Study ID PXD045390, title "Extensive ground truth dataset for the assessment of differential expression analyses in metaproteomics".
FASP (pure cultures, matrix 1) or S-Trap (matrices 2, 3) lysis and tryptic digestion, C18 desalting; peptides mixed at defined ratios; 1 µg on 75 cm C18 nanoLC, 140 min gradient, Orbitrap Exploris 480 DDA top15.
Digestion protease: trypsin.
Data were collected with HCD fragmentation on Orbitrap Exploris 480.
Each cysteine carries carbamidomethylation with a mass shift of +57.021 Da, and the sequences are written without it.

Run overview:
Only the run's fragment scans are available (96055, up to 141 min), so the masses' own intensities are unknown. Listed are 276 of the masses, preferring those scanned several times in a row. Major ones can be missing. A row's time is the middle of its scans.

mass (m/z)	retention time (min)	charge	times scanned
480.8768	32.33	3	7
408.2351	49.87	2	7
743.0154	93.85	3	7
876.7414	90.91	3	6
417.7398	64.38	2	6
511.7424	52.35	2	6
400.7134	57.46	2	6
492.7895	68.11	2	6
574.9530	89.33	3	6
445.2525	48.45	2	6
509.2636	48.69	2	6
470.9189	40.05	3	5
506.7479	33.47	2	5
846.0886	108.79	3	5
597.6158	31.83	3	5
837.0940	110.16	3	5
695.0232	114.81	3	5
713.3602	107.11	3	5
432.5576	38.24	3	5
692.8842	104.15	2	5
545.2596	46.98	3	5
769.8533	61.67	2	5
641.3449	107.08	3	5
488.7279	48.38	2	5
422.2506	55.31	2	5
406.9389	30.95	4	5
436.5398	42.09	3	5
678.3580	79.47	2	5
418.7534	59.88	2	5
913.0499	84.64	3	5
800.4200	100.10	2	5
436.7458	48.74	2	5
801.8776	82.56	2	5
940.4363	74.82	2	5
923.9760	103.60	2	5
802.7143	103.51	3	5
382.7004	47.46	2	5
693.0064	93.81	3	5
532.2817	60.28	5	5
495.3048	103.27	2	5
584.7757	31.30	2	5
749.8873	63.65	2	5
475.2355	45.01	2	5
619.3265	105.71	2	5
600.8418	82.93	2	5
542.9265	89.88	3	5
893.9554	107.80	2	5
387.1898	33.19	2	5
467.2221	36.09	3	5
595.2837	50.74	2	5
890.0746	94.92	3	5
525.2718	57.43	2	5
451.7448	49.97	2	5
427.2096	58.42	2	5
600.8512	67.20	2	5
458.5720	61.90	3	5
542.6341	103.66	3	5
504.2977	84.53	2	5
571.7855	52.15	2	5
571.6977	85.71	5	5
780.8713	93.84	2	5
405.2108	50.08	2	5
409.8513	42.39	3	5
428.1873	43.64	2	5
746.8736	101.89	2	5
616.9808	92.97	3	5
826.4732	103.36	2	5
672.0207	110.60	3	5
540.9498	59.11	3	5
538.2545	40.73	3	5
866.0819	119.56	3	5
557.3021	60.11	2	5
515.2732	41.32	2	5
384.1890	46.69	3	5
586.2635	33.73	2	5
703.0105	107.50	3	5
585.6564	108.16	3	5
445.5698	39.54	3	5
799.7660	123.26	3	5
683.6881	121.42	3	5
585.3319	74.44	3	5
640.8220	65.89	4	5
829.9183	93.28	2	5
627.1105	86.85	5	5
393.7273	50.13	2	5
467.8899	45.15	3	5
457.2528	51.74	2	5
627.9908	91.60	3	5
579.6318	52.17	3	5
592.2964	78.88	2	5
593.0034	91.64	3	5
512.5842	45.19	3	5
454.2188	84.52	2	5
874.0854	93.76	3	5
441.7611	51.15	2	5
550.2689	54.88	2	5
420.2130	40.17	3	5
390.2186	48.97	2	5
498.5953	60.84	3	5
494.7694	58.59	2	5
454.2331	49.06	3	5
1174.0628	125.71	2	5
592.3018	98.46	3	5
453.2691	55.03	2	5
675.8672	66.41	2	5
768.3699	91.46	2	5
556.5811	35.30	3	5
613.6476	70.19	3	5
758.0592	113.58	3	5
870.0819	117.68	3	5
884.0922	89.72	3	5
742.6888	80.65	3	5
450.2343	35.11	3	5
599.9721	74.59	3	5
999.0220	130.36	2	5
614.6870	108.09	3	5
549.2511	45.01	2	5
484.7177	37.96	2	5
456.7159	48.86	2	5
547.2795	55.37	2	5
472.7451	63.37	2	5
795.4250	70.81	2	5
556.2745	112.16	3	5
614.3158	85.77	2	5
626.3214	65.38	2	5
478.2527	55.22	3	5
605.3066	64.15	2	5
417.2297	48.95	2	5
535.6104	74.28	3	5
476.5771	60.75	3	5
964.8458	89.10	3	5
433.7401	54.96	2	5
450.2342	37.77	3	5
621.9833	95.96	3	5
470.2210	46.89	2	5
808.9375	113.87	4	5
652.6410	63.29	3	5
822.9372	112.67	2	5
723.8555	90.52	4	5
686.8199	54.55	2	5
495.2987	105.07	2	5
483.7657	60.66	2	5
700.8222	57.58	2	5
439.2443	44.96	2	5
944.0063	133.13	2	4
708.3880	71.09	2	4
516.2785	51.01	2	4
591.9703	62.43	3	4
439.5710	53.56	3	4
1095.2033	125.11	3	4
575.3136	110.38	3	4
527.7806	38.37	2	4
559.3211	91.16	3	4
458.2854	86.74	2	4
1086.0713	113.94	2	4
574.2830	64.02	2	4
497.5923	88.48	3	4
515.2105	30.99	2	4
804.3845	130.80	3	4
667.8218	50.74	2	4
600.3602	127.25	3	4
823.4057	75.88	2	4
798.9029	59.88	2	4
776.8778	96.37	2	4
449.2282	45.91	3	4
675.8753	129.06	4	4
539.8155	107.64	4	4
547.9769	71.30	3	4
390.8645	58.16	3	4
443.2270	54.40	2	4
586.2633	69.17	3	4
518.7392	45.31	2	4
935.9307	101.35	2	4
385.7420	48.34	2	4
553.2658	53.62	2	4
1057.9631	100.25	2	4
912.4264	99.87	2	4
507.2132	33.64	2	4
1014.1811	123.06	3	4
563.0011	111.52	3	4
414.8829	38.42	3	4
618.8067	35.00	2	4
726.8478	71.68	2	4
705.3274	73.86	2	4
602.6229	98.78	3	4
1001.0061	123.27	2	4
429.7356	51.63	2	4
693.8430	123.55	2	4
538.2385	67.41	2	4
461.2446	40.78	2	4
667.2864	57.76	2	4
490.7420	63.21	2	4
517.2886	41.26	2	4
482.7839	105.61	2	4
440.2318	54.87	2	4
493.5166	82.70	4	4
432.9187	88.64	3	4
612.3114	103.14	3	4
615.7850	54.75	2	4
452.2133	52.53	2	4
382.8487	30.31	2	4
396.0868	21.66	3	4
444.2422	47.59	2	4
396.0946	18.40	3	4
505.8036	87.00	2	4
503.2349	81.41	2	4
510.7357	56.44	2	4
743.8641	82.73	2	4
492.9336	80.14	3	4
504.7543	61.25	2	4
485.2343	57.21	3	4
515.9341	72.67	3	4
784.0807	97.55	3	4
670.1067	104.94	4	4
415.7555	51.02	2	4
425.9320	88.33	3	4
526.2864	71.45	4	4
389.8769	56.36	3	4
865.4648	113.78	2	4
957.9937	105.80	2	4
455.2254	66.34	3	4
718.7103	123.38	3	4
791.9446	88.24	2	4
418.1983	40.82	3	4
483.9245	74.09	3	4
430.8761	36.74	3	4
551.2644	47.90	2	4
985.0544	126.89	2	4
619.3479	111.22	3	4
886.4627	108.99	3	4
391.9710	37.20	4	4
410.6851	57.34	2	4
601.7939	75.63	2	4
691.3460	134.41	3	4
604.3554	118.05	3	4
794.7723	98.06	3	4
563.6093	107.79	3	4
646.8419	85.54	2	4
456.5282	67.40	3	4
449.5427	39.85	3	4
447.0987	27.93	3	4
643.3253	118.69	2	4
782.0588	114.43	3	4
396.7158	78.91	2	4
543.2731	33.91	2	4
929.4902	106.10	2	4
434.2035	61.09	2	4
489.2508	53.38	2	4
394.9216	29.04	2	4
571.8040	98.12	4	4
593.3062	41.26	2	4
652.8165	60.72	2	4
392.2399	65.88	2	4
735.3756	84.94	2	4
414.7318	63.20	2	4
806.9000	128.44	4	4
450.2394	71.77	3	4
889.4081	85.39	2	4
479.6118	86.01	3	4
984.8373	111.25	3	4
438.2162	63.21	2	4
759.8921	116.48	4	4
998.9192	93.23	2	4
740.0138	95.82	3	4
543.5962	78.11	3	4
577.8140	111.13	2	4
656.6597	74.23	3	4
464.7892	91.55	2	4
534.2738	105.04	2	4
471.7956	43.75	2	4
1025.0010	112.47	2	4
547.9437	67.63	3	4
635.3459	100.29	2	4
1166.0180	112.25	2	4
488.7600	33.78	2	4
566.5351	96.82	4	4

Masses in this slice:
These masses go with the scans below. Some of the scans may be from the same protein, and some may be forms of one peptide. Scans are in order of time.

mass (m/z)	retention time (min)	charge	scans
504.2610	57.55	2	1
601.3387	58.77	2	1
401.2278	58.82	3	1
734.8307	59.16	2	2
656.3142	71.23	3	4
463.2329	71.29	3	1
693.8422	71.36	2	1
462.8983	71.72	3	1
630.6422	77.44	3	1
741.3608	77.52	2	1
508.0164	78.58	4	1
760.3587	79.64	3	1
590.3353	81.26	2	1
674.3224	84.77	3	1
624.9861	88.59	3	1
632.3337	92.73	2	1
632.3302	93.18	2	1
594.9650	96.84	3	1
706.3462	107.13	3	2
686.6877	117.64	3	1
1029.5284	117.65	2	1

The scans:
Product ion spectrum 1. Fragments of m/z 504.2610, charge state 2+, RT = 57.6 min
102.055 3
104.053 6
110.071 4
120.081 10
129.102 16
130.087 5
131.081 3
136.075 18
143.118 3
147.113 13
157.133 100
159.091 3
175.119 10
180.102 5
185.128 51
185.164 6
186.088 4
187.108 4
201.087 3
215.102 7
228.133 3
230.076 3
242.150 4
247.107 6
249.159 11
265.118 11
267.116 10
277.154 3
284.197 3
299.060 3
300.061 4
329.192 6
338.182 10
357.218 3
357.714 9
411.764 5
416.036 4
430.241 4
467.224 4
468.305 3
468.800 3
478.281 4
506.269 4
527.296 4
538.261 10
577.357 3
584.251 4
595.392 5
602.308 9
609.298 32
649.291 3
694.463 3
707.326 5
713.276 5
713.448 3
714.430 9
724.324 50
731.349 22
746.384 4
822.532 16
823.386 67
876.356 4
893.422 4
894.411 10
Peptide: AIVDAAEYR
Assignment confidence: firm, 99%
Source protein: Uncharacterized protein (pRL90280, Q1M8G2, Rhizobium johnstonii)
Fragment matches:
175.119 y1
338.182 y2
467.224 y3
538.261 y4
609.298 y5
724.324 y6
823.386 y7
185.128 b2
284.197 b3
157.133 a2
187.108 internal-VD-CO
201.087 internal-AE
215.102 internal-VD
102.055 immonium E
136.075 immonium Y

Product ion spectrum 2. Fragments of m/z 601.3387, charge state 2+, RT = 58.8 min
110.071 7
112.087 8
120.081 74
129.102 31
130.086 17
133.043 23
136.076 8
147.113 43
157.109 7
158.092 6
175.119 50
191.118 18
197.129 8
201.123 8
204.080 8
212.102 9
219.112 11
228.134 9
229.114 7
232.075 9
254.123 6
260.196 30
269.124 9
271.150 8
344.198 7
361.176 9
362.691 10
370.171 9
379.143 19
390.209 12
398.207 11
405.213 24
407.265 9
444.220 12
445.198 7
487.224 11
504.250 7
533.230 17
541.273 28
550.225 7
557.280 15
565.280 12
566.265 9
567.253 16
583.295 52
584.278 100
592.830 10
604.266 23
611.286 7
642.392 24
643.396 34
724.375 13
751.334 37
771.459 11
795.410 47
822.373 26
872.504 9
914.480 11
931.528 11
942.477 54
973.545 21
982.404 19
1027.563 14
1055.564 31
Peptide: NRPENLAFLK
Assignment confidence: firm, 99%
Source protein: Alpha-glucosidase (aglA1, Q1MLB1, Rhizobium johnstonii)
Fragment matches:
147.113 y1
260.196 y2
407.265 y3
931.528 y8
271.150 b2
611.286 b5
724.375 b6
362.691 b6++
795.410 b7
398.207 b7++
942.477 b8
1055.564 b9
129.102 y1-H2O
130.086 y1-NH3
254.123 b2-NH3
583.295 a5
914.480 a8
1027.563 a9
592.830 prec-NH3++
112.087 immonium R-NH3
120.081 immonium F
Another precursor seems to contribute: FACAFAGDGER (2+, m/z 600.76): y1 175.119, b2 219.112, b3 379.143, y5 533.230, y6 604.266, y7 751.334, y8 822.373, y9 982.404

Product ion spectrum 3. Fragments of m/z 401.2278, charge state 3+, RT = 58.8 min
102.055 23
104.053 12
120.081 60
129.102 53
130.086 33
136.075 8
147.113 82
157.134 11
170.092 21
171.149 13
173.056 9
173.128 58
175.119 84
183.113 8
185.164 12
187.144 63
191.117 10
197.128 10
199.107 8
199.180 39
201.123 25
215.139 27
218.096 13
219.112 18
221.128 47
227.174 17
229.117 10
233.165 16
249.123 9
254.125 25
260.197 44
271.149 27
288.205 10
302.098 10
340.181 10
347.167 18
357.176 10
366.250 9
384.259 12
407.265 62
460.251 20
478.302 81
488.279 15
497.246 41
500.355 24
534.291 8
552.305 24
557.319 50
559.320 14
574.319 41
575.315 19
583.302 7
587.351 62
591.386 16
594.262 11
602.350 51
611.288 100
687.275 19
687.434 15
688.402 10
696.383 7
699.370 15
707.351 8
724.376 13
Same neutral mass as scan 2, in a different charge state and at about the same time. Recurring here: that scan's b2, b5, b6, y1, y2 and y3.
Peptide: NRPENLAFLK
Assignment confidence: firm, 99%
Source protein: Alpha-glucosidase (aglA1, Q1MLB1, Rhizobium johnstonii)
Fragment matches:
147.113 y1
260.197 y2
407.265 y3
478.302 y4
591.386 y5
271.149 b2
497.246 b4
249.123 b4++
611.288 b5
724.376 b6
129.102 y1-H2O
130.086 y1-NH3
688.402 y6-NH3
254.125 b2-NH3
594.262 b5-NH3
707.351 b6-NH3
696.383 a6
357.176 internal-ENL
102.055 immonium E
120.081 immonium F

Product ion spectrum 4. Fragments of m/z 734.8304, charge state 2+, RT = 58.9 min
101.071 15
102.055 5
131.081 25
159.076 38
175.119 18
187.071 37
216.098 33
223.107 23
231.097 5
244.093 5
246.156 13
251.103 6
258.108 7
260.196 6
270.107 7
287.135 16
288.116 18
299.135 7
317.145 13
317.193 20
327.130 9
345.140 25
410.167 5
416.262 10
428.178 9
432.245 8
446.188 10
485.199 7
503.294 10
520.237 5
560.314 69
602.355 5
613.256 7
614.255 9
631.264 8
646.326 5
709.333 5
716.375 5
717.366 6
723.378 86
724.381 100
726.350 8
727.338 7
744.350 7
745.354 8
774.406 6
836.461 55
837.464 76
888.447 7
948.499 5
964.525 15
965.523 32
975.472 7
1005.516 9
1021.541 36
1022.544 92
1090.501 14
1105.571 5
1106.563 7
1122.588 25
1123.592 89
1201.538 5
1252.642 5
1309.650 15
Peptide: SYQDSNGDGIGDLK
Assignment confidence: good, 90%
Source protein: Alpha-glucosidase (aglA1, Q1MLB1, Rhizobium johnstonii)
Fragment matches:
260.196 y2
432.245 y4
602.355 y6
717.366 y7
774.406 y8
888.447 y9
975.472 y10
1090.501 y11
251.103 b2
1201.538 y12-NH3
223.107 a2
101.071 immonium Q

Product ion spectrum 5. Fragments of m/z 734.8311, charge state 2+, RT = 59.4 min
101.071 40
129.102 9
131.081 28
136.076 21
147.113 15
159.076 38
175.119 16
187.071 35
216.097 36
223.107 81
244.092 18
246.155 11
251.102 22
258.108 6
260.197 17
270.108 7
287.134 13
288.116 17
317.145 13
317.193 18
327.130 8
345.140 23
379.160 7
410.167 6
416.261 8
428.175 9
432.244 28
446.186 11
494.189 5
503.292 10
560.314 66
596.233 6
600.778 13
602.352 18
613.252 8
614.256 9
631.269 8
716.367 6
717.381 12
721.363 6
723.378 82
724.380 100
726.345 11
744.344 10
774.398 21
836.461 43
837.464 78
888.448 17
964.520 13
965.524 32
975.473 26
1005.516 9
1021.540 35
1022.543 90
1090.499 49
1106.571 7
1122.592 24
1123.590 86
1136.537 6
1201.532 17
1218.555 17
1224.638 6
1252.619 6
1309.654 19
The same precursor as scan 4 and at about the same time. The peaks in common include that scan's y2, y4, y6, y7, y8, y9, y10 and y11.
Peptide: SYQDSNGDGIGDLK
Assignment confidence: firm, 99%
Source protein: Alpha-glucosidase (aglA1, Q1MLB1, Rhizobium johnstonii)
Fragment matches:
147.113 y1
260.197 y2
432.244 y4
602.352 y6
717.381 y7
774.398 y8
888.448 y9
975.473 y10
1090.499 y11
1218.555 y12
251.102 b2
379.160 b3
494.189 b4
129.102 y1-H2O
1201.532 y12-NH3
600.778 y12-H2O++
223.107 a2
101.071 immonium Q
136.076 immonium Y

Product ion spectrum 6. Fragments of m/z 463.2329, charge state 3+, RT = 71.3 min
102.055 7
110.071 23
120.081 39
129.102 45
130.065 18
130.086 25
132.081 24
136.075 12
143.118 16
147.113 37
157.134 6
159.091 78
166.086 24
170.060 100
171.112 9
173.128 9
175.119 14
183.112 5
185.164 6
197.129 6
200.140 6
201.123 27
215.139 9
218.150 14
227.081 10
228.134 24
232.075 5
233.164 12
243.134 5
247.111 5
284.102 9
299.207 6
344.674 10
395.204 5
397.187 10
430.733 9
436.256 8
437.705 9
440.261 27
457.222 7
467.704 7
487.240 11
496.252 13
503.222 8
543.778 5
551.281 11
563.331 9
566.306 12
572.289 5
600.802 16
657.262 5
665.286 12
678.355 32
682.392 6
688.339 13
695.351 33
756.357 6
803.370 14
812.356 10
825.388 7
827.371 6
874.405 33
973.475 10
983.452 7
Peptide: WGGLVADHDAFAK as its M+1 isotope
Assignment confidence: firm, 99%
Source protein: Alpha-glucosidase (aglA1, Q1MLB1, Rhizobium johnstonii)
Fragment matches:
147.113 y1
218.150 y2
183.112 y3++
436.256 y4
551.281 y5
688.339 y6
344.674 y6++
803.370 y7
874.405 y8
437.705 y8++
973.475 y9
487.240 y9++
543.778 y10++
572.289 y11++
600.802 y12++
129.102 y1-H2O
130.086 y1-NH3
200.140 y2-H2O
201.123 y2-NH3
566.306 b6-H2O
457.222 prec-NH3+++
143.118 internal-GL-CO
171.112 internal-GL
228.134 internal-GGL
110.071 immonium H
120.081 immonium F
159.091 immonium W

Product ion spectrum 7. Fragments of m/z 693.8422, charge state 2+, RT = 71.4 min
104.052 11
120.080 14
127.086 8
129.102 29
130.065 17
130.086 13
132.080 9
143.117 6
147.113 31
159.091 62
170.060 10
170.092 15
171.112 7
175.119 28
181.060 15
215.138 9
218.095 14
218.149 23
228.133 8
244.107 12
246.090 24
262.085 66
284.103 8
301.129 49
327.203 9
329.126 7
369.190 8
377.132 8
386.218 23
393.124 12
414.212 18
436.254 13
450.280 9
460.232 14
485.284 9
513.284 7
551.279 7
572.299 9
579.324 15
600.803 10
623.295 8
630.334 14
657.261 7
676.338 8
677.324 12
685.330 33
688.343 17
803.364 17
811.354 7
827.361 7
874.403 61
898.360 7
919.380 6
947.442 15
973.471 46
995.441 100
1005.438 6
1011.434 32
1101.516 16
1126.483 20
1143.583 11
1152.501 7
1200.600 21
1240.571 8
Peptide: WGGLVADHDAFAK
Assignment confidence: firm, 99%
Source protein: Alpha-glucosidase (aglA1, Q1MLB1, Rhizobium johnstonii)
Fragment matches:
147.113 y1
218.149 y2
436.254 y4
551.279 y5
688.343 y6
803.364 y7
874.403 y8
973.471 y9
1143.583 y11
572.299 y11++
1200.600 y12
600.803 y12++
244.107 b2
301.129 b3
414.212 b4
513.284 b5
1240.571 b12
129.102 y1-H2O
130.086 y1-NH3
386.218 a4
485.284 a5
685.330 prec-NH3++
143.117 internal-GL-CO
171.112 internal-GL
228.133 internal-GGL
327.203 internal-GGLV
120.080 immonium F
159.091 immonium W
Another precursor seems to contribute: NM[+15.9949]MPSGMYPGMR (2+, m/z 694.28): y1 175.119, b2 262.085, b3 393.124, y4 460.232, y5 623.295, y7 811.354, y9 995.441, y10 1126.483

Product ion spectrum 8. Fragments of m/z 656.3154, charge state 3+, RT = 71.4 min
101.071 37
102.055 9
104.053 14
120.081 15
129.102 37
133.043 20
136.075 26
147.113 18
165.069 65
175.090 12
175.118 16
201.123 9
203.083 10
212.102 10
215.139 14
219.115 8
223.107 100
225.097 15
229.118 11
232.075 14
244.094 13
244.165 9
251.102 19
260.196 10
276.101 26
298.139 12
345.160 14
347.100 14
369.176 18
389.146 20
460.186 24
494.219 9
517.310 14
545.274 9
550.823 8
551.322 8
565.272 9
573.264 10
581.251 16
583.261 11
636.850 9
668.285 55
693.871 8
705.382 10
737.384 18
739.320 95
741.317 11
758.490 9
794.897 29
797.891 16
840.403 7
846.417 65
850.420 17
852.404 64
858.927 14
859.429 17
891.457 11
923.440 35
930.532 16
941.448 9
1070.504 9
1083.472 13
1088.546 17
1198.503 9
Against scan 5, the neutral mass is about 498.28 Da heavier. The peaks in common include that scan's b2. Moved by the same mass: scan 5's y2 to 758.490 (y7 here), y4 to 930.532 (y9 here).
Peptide: SYQDSNGDGIGDLKGITAR
Assignment confidence: good, 90%
Source protein: Alpha-glucosidase (aglA1, Q1MLB1, Rhizobium johnstonii)
Fragment matches:
175.118 y1
517.310 y5
758.490 y7
930.532 y9
550.823 y11++
636.850 y13++
693.871 y14++
737.384 y15++
794.897 y16++
858.927 y17++
251.102 b2
850.420 y17-NH3++
223.107 a2
101.071 immonium Q
136.075 immonium Y
551.322 y11++ isotope
859.429 y17++ isotope

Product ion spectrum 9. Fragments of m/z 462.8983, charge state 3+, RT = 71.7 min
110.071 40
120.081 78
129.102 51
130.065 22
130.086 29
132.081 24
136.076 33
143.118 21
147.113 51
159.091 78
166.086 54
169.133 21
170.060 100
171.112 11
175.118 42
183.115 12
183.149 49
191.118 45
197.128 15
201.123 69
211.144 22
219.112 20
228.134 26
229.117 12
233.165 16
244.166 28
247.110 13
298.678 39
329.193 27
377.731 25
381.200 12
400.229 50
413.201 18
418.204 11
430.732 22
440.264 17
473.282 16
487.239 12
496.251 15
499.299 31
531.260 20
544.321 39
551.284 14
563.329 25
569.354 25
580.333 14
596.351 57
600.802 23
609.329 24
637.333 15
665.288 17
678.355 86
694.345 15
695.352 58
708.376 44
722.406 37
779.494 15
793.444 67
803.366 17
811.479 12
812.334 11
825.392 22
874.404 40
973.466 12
Same neutral mass as scan 7, at another charge and at about the same time. Shared peaks include that scan's y1, y5, y7, y8, y9 and y12++.
Peptide: WGGLVADHDAFAK
Assignment confidence: firm, 99%
Source protein: Alpha-glucosidase (aglA1, Q1MLB1, Rhizobium johnstonii)
Fragment matches:
147.113 y1
183.115 y3++
551.284 y5
803.366 y7
874.404 y8
973.466 y9
487.239 y9++
600.802 y12++
129.102 y1-H2O
130.086 y1-NH3
201.123 y2-NH3
228.134 internal-GGL
110.071 immonium H
120.081 immonium F
159.091 immonium W

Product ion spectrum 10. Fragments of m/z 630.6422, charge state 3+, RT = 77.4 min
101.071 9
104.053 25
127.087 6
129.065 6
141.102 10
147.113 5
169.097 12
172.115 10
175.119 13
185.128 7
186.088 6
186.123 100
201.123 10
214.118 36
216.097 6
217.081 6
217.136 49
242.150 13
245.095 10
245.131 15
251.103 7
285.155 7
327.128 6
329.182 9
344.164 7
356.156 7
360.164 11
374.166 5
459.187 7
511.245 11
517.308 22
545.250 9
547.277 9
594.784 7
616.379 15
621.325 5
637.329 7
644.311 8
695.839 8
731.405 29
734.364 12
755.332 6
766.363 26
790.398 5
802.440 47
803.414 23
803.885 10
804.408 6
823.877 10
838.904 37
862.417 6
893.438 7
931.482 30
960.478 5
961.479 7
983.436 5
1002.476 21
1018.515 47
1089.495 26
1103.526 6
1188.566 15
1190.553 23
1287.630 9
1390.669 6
Peptide: NVASQSISTPDKDWWR
Assignment confidence: firm, 99%
Source protein: Alpha-glucosidase (aglA1, Q1MLB1, Rhizobium johnstonii)
Fragment matches:
175.119 y1
547.277 y3
790.398 y5
1002.476 y7
1103.526 y8
1190.553 y9
1390.669 y11
695.839 y11++
838.904 y14++
214.118 b2
285.155 b3
186.123 a2
374.166 internal-ASQS
101.071 immonium Q
Another precursor seems to contribute: GALSEADVSAALR (2+, m/z 630.34): b2 129.065, b3 242.150, b4 329.182, y5 517.308, y6 616.379, y7 731.405, y8 802.440, y9 931.482, y10 1018.515

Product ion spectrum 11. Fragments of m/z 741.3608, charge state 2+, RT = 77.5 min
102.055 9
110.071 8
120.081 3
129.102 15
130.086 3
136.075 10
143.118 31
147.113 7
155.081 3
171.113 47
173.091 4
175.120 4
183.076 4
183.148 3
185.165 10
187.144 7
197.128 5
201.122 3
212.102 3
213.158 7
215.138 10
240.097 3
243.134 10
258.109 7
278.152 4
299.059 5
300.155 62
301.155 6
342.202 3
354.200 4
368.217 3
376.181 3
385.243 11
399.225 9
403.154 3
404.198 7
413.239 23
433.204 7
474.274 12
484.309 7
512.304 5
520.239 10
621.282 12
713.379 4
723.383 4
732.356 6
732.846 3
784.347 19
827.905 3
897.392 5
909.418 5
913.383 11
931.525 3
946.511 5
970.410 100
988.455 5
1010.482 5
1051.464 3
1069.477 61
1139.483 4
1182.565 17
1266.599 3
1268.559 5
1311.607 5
Peptide: GLEIVGEYTSGNDK
Assignment confidence: firm, 99%
Source protein: Alpha-glucosidase (aglA1, Q1MLB1, Rhizobium johnstonii)
Fragment matches:
147.113 y1
376.181 y3
433.204 y4
520.239 y5
621.282 y6
784.347 y7
913.383 y8
970.410 y9
1069.477 y10
1182.565 y11
1311.607 y12
171.113 b2
300.155 b3
413.239 b4
512.304 b5
129.102 y1-H2O
130.086 y1-NH3
1051.464 y10-H2O
143.118 a2
385.243 a4
484.309 a5
732.356 prec-H2O++
732.846 prec-NH3++
185.165 internal-IV-CO
213.158 internal-IV
215.138 internal-LE-CO
243.134 internal-LE
342.202 internal-EIV
399.225 internal-EIVG
102.055 immonium E
136.075 immonium Y

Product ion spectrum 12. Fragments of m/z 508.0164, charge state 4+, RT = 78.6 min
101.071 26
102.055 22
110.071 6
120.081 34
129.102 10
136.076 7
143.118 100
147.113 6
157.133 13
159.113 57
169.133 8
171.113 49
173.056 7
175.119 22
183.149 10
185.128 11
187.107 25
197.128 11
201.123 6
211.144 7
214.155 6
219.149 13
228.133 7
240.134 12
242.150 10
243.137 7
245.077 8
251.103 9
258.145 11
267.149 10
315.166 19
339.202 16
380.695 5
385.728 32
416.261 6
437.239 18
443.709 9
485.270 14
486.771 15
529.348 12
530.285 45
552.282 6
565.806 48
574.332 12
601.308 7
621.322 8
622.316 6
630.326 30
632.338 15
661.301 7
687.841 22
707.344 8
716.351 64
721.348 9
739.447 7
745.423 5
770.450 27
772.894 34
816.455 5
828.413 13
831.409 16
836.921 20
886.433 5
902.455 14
Peptide: AVSVQLGDEASVLEHYRR
Assignment confidence: firm, 99%
Source protein: Alpha-glucosidase (aglA1, Q1MLB1, Rhizobium johnstonii)
Fragment matches:
175.119 y1
380.695 y5++
437.239 y6++
486.771 y7++
530.285 y8++
565.806 y9++
630.326 y10++
687.841 y11++
716.351 y12++
772.894 y13++
836.921 y14++
171.113 b2
258.145 b3
485.270 b5
621.322 y10-H2O++
707.344 y12-H2O++
828.413 y14-NH3++
240.134 b3-H2O
339.202 b4-H2O
143.118 a2
159.113 internal-VS-CO
173.056 internal-GD
187.107 internal-VS
214.155 internal-QL-CO
228.133 internal-VQ
242.150 internal-QL
245.077 internal-DE
315.166 internal-SVQ
101.071 immonium Q
102.055 immonium E
110.071 immonium H
136.076 immonium Y

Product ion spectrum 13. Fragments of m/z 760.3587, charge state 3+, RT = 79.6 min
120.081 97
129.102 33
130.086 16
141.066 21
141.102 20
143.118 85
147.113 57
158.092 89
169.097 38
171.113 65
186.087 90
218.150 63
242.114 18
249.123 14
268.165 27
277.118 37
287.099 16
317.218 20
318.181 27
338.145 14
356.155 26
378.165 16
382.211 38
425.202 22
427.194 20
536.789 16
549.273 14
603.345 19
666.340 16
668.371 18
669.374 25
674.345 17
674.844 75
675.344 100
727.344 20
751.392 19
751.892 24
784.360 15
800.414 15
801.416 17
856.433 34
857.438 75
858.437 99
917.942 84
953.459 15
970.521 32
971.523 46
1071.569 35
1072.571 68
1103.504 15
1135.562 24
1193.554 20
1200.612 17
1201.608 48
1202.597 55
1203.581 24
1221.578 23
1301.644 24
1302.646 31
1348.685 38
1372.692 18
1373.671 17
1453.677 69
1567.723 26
Peptide: NASTAPAVNPYNFQEHIYDK
Assignment confidence: tentative, 45%
Competing matches: NASTAPAVNPYNFQEHLYDK (tentative, 45%)
I/L variants: identical fragment masses.
Source protein: Alpha-glucosidase (aglA1, Q1MLB1, Rhizobium johnstonii)
Fragment matches for the leading candidate:
147.113 y1
425.202 y3
675.344 y5
1193.554 y9
1453.677 y11
727.344 y11++
1567.723 y12
784.360 y12++
917.942 y15++
953.459 y16++
186.087 b2
129.102 y1-H2O
130.086 y1-NH3
356.155 b4-H2O
427.194 b5-H2O
158.092 a2
268.165 internal-PAV
382.211 internal-PAVN
120.081 immonium F
Another precursor seems to contribute: AVFETLGMHDVVAK (2+, m/z 758.89): b2 171.113, y2 218.150, y3 317.218, b3 318.181, y6 668.371, y8 856.433

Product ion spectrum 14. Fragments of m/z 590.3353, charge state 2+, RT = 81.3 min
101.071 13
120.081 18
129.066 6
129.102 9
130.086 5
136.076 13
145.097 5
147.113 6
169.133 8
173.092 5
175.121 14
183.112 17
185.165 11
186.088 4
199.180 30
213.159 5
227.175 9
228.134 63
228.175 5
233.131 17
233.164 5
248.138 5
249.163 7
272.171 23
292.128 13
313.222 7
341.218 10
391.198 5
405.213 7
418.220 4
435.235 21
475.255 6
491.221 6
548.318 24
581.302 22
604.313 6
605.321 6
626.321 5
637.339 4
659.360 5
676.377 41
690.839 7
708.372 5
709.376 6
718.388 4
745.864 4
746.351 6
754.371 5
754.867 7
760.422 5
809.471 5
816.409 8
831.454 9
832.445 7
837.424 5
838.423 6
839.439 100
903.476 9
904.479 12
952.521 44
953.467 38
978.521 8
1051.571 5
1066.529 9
Peptide: GAVIYQIYPR
Assignment confidence: good, 90%
Source protein: Alpha-glucosidase (aglA1, Q1MLB1, Rhizobium johnstonii)
Fragment matches:
175.121 y1
272.171 y2
435.235 y3
548.318 y4
676.377 y5
839.439 y6
952.521 y7
129.066 b2
228.134 b3
341.218 b4
101.071 a2
313.222 a4
185.165 internal-VI-CO
213.159 internal-VI
292.128 internal-YQ
405.213 internal-IYQ
136.076 immonium Y

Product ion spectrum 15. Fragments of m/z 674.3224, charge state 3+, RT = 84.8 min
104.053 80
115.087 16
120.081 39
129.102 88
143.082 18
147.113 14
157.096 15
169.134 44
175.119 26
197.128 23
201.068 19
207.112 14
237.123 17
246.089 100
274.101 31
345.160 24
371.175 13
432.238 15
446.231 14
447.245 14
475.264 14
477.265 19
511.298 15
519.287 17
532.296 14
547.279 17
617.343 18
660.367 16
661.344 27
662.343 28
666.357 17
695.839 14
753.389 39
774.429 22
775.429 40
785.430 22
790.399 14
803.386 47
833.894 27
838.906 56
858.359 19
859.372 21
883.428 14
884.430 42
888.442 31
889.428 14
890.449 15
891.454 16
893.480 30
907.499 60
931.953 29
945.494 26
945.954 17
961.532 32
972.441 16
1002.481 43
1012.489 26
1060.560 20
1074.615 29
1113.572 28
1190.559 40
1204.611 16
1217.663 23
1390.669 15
Compared with scan 10, the neutral mass is about 131.04 Da heavier. Shared peaks include scan 10's y1, y3, y5, y7, y9, y11, y11++ and y14++. Moved by the same mass: that scan's b2 to 345.160 (b3 here).
Peptide: MNVASQSISTPDKDWWR
Assignment confidence: firm, 99%
Source protein: Alpha-glucosidase (aglA1, Q1MLB1, Rhizobium johnstonii)
Fragment matches:
175.119 y1
547.279 y3
790.399 y5
1002.481 y7
1190.559 y9
1390.669 y11
695.839 y11++
803.386 y13++
838.906 y14++
888.442 y15++
246.089 b2
345.160 b3
104.053 immonium M
Another precursor seems to contribute: FSTGAMSFGSISR (2+, m/z 674.32): y5 519.287, y6 666.357, y7 753.389, y8 884.430, y10 1012.489

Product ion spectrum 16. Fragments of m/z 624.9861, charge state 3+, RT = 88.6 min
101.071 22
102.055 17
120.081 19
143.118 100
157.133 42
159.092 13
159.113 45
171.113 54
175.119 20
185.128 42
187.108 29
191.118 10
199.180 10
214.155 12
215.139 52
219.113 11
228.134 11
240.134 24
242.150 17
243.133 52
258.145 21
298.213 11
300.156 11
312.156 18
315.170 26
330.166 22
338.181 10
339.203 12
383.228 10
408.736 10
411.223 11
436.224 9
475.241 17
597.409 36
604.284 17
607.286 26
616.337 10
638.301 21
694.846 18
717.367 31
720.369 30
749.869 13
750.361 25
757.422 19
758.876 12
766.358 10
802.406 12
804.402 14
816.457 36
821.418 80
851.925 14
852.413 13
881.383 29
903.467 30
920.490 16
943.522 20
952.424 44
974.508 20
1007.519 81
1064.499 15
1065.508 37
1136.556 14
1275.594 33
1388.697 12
Relative to scan 12, this peptide measures about 156.10 Da lighter. Shared peaks include scan 12's b2, b3 and y1. Moved by the same mass, divided by the ion's charge: that scan's y12++ to 638.301 (y11++ here), y13++ to 694.846 (y12++ here), y14++ to 758.876 (y13++ here).
Peptide: AVSVQLGDEASVLEHYR
Assignment confidence: firm, 99%
Source protein: Alpha-glucosidase (aglA1, Q1MLB1, Rhizobium johnstonii)
Fragment matches:
175.119 y1
338.181 y2
475.241 y3
604.284 y4
717.367 y5
903.467 y7
974.508 y8
1275.594 y11
638.301 y11++
694.846 y12++
758.876 y13++
851.925 y15++
171.113 b2
258.145 b3
749.869 y13-H2O++
750.361 y13-NH3++
240.134 b3-H2O
339.203 b4-H2O
143.118 a2
101.071 immonium Q
102.055 immonium E
Another precursor seems to contribute: LESVTLDM[+15.9949]LGR (2+, m/z 625.32): b2 243.133, b3 330.166, y5 607.286, y6 720.369, y7 821.418, y8 920.490, y9 1007.519, y10 1136.556

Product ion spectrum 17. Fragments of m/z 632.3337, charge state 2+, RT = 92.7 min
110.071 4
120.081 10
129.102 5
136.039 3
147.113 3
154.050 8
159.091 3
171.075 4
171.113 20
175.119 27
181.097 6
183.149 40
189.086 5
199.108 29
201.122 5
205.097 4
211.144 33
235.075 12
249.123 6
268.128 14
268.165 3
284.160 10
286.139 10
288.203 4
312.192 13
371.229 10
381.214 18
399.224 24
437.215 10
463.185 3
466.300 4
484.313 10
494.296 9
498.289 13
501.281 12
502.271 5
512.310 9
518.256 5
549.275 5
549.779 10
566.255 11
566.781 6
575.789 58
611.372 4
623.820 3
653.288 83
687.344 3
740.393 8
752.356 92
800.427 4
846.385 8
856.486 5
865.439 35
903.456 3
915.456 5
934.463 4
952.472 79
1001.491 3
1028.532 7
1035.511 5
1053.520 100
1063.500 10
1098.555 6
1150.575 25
Peptide: LPTSLVSEFDR
Assignment confidence: firm, 99%
Source protein: Uncharacterized protein (pRL90280, Q1M8G2, Rhizobium johnstonii)
Fragment matches:
175.119 y1
437.215 y3
566.255 y4
653.288 y5
752.356 y6
865.439 y7
952.472 y8
1053.520 y9
1150.575 y10
575.789 y10++
211.144 b2
312.192 b3
399.224 b4
512.310 b5
611.372 b6
934.463 y8-H2O
1035.511 y9-H2O
518.256 y9-H2O++
566.781 y10-H2O++
381.214 b4-H2O
494.296 b5-H2O
183.149 a2
371.229 a4
484.313 a5
623.820 prec-NH3++
171.075 internal-TS-H2O
171.113 internal-PT-CO
181.097 internal-PT-H2O
189.086 internal-TS
199.108 internal-PT
201.122 internal-SL
268.128 internal-PTS-H2O
286.139 internal-PTS
498.289 internal-PTSLV
120.081 immonium F

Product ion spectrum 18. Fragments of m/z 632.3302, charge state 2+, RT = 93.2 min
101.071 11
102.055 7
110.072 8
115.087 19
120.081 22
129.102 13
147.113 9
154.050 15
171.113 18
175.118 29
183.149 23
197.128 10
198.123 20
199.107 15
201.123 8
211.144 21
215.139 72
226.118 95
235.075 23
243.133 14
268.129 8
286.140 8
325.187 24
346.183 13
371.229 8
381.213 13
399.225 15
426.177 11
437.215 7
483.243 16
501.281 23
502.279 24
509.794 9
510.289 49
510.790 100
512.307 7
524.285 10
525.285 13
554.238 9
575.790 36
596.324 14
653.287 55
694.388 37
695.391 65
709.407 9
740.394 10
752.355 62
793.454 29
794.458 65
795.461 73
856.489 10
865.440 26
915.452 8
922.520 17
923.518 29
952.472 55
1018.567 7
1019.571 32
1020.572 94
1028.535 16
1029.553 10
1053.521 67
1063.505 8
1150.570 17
Same precursor as scan 17 and at about the same time. The peaks in common include scan 17's y3, y5, y6, y7, y8, y9, y10 and y10++.
Peptide: LPTSLVSEFDR
Assignment confidence: firm, 99%
Source protein: Uncharacterized protein (pRL90280, Q1M8G2, Rhizobium johnstonii)
Fragment matches:
175.118 y1
437.215 y3
653.287 y5
752.355 y6
865.440 y7
952.472 y8
1053.521 y9
1150.570 y10
575.790 y10++
211.144 b2
399.225 b4
512.307 b5
381.213 b4-H2O
183.149 a2
371.229 a4
268.129 internal-PTS-H2O
286.140 internal-PTS
102.055 immonium E
120.081 immonium F
Another precursor seems to contribute: EIPQVGLTTFR (2+, m/z 630.85): b2 243.133, y4 524.285, y6 694.388, y7 793.454, y9 1018.567

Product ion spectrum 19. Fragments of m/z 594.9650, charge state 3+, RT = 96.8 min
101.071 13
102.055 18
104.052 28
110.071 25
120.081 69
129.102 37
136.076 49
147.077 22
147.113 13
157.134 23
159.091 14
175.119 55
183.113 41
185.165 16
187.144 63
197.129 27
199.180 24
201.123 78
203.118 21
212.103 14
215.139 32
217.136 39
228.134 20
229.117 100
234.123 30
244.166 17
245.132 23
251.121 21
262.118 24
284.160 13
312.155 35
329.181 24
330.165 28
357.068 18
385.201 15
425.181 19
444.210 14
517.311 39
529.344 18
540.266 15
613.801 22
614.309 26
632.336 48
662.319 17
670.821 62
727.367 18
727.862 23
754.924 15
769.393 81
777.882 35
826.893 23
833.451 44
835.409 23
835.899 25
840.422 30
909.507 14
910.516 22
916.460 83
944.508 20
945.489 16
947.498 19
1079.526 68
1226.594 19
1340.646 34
Peptide: LDTINFYFHDTQLR
Assignment confidence: firm, 99%
Source protein: Alpha-glucosidase (aglA1, Q1MLB1, Rhizobium johnstonii)
Fragment matches:
175.119 y1
517.311 y4
632.336 y5
769.393 y6
385.201 y6++
916.460 y7
1079.526 y8
540.266 y8++
1226.594 y9
613.801 y9++
1340.646 y10
670.821 y10++
727.367 y11++
777.882 y12++
835.409 y13++
229.117 b2
330.165 b3
826.893 y13-NH3++
312.155 b3-H2O
201.123 a2
187.144 internal-TI-CO
197.129 internal-TI-H2O
215.139 internal-TI
228.134 internal-IN
234.123 internal-NF-CO
262.118 internal-NF
329.181 internal-TIN
425.181 internal-NFY
444.210 internal-DTIN
101.071 immonium Q
110.071 immonium H
120.081 immonium F
136.076 immonium Y
727.862 y11++ isotope

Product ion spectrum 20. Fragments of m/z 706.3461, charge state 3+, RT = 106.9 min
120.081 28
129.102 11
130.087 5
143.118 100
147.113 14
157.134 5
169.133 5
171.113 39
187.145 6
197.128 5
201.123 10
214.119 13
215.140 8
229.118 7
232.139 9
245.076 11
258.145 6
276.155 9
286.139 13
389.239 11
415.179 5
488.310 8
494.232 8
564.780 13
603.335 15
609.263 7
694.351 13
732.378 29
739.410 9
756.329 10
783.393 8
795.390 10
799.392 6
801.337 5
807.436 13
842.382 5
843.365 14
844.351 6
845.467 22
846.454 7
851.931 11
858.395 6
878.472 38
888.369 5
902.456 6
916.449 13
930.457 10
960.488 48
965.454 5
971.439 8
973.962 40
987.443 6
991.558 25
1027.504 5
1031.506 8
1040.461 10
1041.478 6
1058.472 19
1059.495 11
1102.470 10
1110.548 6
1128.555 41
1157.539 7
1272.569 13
Peptide: GLDELDRGDSVDLEDVLEK
Assignment confidence: firm, 99%
Source protein: Uncharacterized protein (pRL90280, Q1M8G2, Rhizobium johnstonii)
Fragment matches:
147.113 y1
276.155 y2
389.239 y3
488.310 y4
603.335 y5
732.378 y6
845.467 y7
960.488 y8
795.390 y14++
851.931 y15++
916.449 y16++
973.962 y17++
171.113 b2
286.139 b3
415.179 b4
799.392 b7
971.439 b9
1058.472 b10
1157.539 b11
1272.569 b12
129.102 y1-H2O
130.087 y1-NH3
965.454 y17-NH3++
1040.461 b10-H2O
143.118 a2
258.145 a3
201.123 internal-LD-CO
229.118 internal-LD
245.076 internal-DE
Another precursor seems to contribute: KGPAPENLAIPTFSFVSDTK (3+, m/z 707.04): b7 694.351, y7 783.393, b8 807.436, b9 878.472, y8 930.457, b10 991.558, y9 1031.506, y10 1128.555

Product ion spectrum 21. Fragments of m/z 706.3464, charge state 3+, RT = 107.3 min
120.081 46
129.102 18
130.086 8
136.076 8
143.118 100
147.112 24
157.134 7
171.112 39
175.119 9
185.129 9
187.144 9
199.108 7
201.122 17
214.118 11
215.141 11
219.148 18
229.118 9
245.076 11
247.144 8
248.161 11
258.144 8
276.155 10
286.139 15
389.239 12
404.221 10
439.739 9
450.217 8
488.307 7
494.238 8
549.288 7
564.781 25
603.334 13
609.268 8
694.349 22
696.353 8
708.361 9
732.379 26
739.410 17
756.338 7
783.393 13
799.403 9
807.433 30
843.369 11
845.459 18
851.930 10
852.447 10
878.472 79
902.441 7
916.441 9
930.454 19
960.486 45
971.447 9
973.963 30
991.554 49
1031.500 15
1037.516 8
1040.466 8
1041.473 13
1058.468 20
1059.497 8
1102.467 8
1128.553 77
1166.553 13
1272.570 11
Same precursor as scan 20 and at about the same time. Shared peaks include that scan's y4, y5, y6, y7, y8, y15++, y16++ and y17++.
Peptide: GLDELDRGDSVDLEDVLEK
Assignment confidence: firm, 99%
Source protein: Uncharacterized protein (pRL90280, Q1M8G2, Rhizobium johnstonii)
Fragment matches:
147.112 y1
276.155 y2
389.239 y3
488.307 y4
603.334 y5
732.379 y6
845.459 y7
960.486 y8
851.930 y15++
916.441 y16++
973.963 y17++
171.112 b2
286.139 b3
971.447 b9
1058.468 b10
1272.570 b12
129.102 y1-H2O
130.086 y1-NH3
1040.466 b10-H2O
143.118 a2
258.144 a3
Another precursor seems to contribute: KGPAPENLAIPTFSFVSDTK (3+, m/z 707.04): y2 248.161, y4 450.217, y5 549.288, b7 694.349, y6 696.353, b8 807.433, b9 878.472, y8 930.454, b10 991.554, y9 1031.500, y10 1128.553

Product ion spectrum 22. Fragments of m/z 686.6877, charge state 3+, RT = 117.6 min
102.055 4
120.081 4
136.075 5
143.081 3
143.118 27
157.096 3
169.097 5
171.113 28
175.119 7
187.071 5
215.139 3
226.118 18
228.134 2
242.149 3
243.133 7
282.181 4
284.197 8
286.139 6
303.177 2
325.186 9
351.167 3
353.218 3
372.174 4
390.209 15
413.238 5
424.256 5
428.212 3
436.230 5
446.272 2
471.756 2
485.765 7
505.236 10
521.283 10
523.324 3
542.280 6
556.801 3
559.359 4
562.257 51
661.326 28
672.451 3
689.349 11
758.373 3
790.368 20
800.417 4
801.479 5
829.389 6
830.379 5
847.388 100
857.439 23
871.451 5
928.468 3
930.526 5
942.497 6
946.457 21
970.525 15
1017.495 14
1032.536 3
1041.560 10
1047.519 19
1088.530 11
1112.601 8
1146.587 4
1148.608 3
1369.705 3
Peptide: AVLEEFPAIAAVGEVGDSQR
Assignment confidence: firm, 99%
Source protein: Alpha-glucosidase (aglA1, Q1MLB1, Rhizobium johnstonii)
Fragment matches:
175.119 y1
303.177 y2
390.209 y3
505.236 y4
562.257 y5
661.326 y6
790.368 y7
847.388 y8
946.457 y9
1017.495 y10
1088.530 y11
1369.705 y14
171.113 b2
284.197 b3
413.238 b4
542.280 b5
689.349 b6
857.439 b8
970.525 b9
1041.560 b10
1112.601 b11
143.118 a2
143.081 internal-AA
157.096 internal-VG
169.097 internal-PA
187.071 internal-GE
215.139 internal-LE-CO
228.134 internal-AVG
242.149 internal-AAV
243.133 internal-LE
282.181 internal-PAI
286.139 internal-VGE
353.218 internal-PAIA
372.174 internal-LEE
424.256 internal-PAIAA
523.324 internal-PAIAAV
102.055 immonium E
120.081 immonium F

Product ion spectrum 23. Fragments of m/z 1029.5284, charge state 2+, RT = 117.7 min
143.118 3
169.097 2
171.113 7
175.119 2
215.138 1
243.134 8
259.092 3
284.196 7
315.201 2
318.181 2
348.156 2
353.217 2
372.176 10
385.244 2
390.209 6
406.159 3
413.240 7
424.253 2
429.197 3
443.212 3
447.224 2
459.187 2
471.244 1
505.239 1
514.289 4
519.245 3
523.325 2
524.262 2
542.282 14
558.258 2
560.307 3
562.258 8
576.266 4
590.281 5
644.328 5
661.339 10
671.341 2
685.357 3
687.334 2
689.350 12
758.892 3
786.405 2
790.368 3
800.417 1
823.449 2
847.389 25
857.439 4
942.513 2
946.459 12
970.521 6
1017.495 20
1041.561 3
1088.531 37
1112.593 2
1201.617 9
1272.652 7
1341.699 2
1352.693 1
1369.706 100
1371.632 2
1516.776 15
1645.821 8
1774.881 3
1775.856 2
The same neutral mass as scan 22, in a different charge state and at about the same time. Recurring here: that scan's y4, y5, y7, y8, y9, y10, y11 and y14.
Peptide: AVLEEFPAIAAVGEVGDSQR
Assignment confidence: firm, 99%
Source protein: Alpha-glucosidase (aglA1, Q1MLB1, Rhizobium johnstonii)
Fragment matches:
175.119 y1
390.209 y3
505.239 y4
562.258 y5
790.368 y7
847.389 y8
946.459 y9
1017.495 y10
1088.531 y11
1201.617 y12
1272.652 y13
1369.706 y14
685.357 y14++
1516.776 y15
758.892 y15++
1645.821 y16
171.113 b2
284.196 b3
413.240 b4
542.282 b5
689.350 b6
786.405 b7
857.439 b8
970.521 b9
1041.561 b10
1112.593 b11
671.341 b6-H2O
143.118 a2
385.244 a4
514.289 a5
169.097 internal-PA
215.138 internal-LE-CO
243.134 internal-LE
259.092 internal-EE
353.217 internal-PAIA
372.176 internal-LEE
406.159 internal-EEF
424.253 internal-PAIAA
471.244 internal-VLEE
519.245 internal-LEEF
523.325 internal-PAIAAV

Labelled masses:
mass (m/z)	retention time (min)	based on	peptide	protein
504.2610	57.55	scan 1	AIVDAAEYR	Uncharacterized protein (Q1M8G2)
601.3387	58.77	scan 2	NRPENLAFLK	aglA1
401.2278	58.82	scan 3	NRPENLAFLK	aglA1
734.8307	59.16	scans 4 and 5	SYQDSNGDGIGDLK	aglA1
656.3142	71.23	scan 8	SYQDSNGDGIGDLKGITAR	aglA1
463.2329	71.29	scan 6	WGGLVADHDAFAK as its M+1 isotope	aglA1
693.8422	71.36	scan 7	WGGLVADHDAFAK	aglA1
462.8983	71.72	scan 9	WGGLVADHDAFAK	aglA1
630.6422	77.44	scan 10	NVASQSISTPDKDWWR	aglA1
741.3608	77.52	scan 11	GLEIVGEYTSGNDK	aglA1
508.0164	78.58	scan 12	AVSVQLGDEASVLEHYRR	aglA1
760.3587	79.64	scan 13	NASTAPAVNPYNFQEHIYDK (I or L uncertain)	aglA1
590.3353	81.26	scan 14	GAVIYQIYPR	aglA1
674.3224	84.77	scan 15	MNVASQSISTPDKDWWR	aglA1
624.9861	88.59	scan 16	AVSVQLGDEASVLEHYR	aglA1
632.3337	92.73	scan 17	LPTSLVSEFDR	Uncharacterized protein (Q1M8G2)
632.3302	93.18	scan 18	LPTSLVSEFDR	Uncharacterized protein (Q1M8G2)
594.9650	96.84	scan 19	LDTINFYFHDTQLR	aglA1
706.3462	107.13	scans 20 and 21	GLDELDRGDSVDLEDVLEK	Uncharacterized protein (Q1M8G2)
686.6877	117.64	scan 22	AVLEEFPAIAAVGEVGDSQR	aglA1
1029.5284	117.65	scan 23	AVLEEFPAIAAVGEVGDSQR	aglA1

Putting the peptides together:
- Scans 1, 17, 18, 20 and 21: 3 peptides of Uncharacterized protein (pRL90280, Q1M8G2, Rhizobium johnstonii). These scans cover residues 13-23, 57-75 and 78-86 of its 92 residues.
- Scans 2, 3, 4, 5, 6, 7, 8, 9, 10, 11, 12, 13, 14, 15, 16, 19, 22 and 23: 13 peptides of Alpha-glucosidase (aglA1, Q1MLB1, Rhizobium johnstonii). These scans cover residues 1-46, 209-222, 233-262, 266-299, 351-363 and 446-463 of its 550 residues.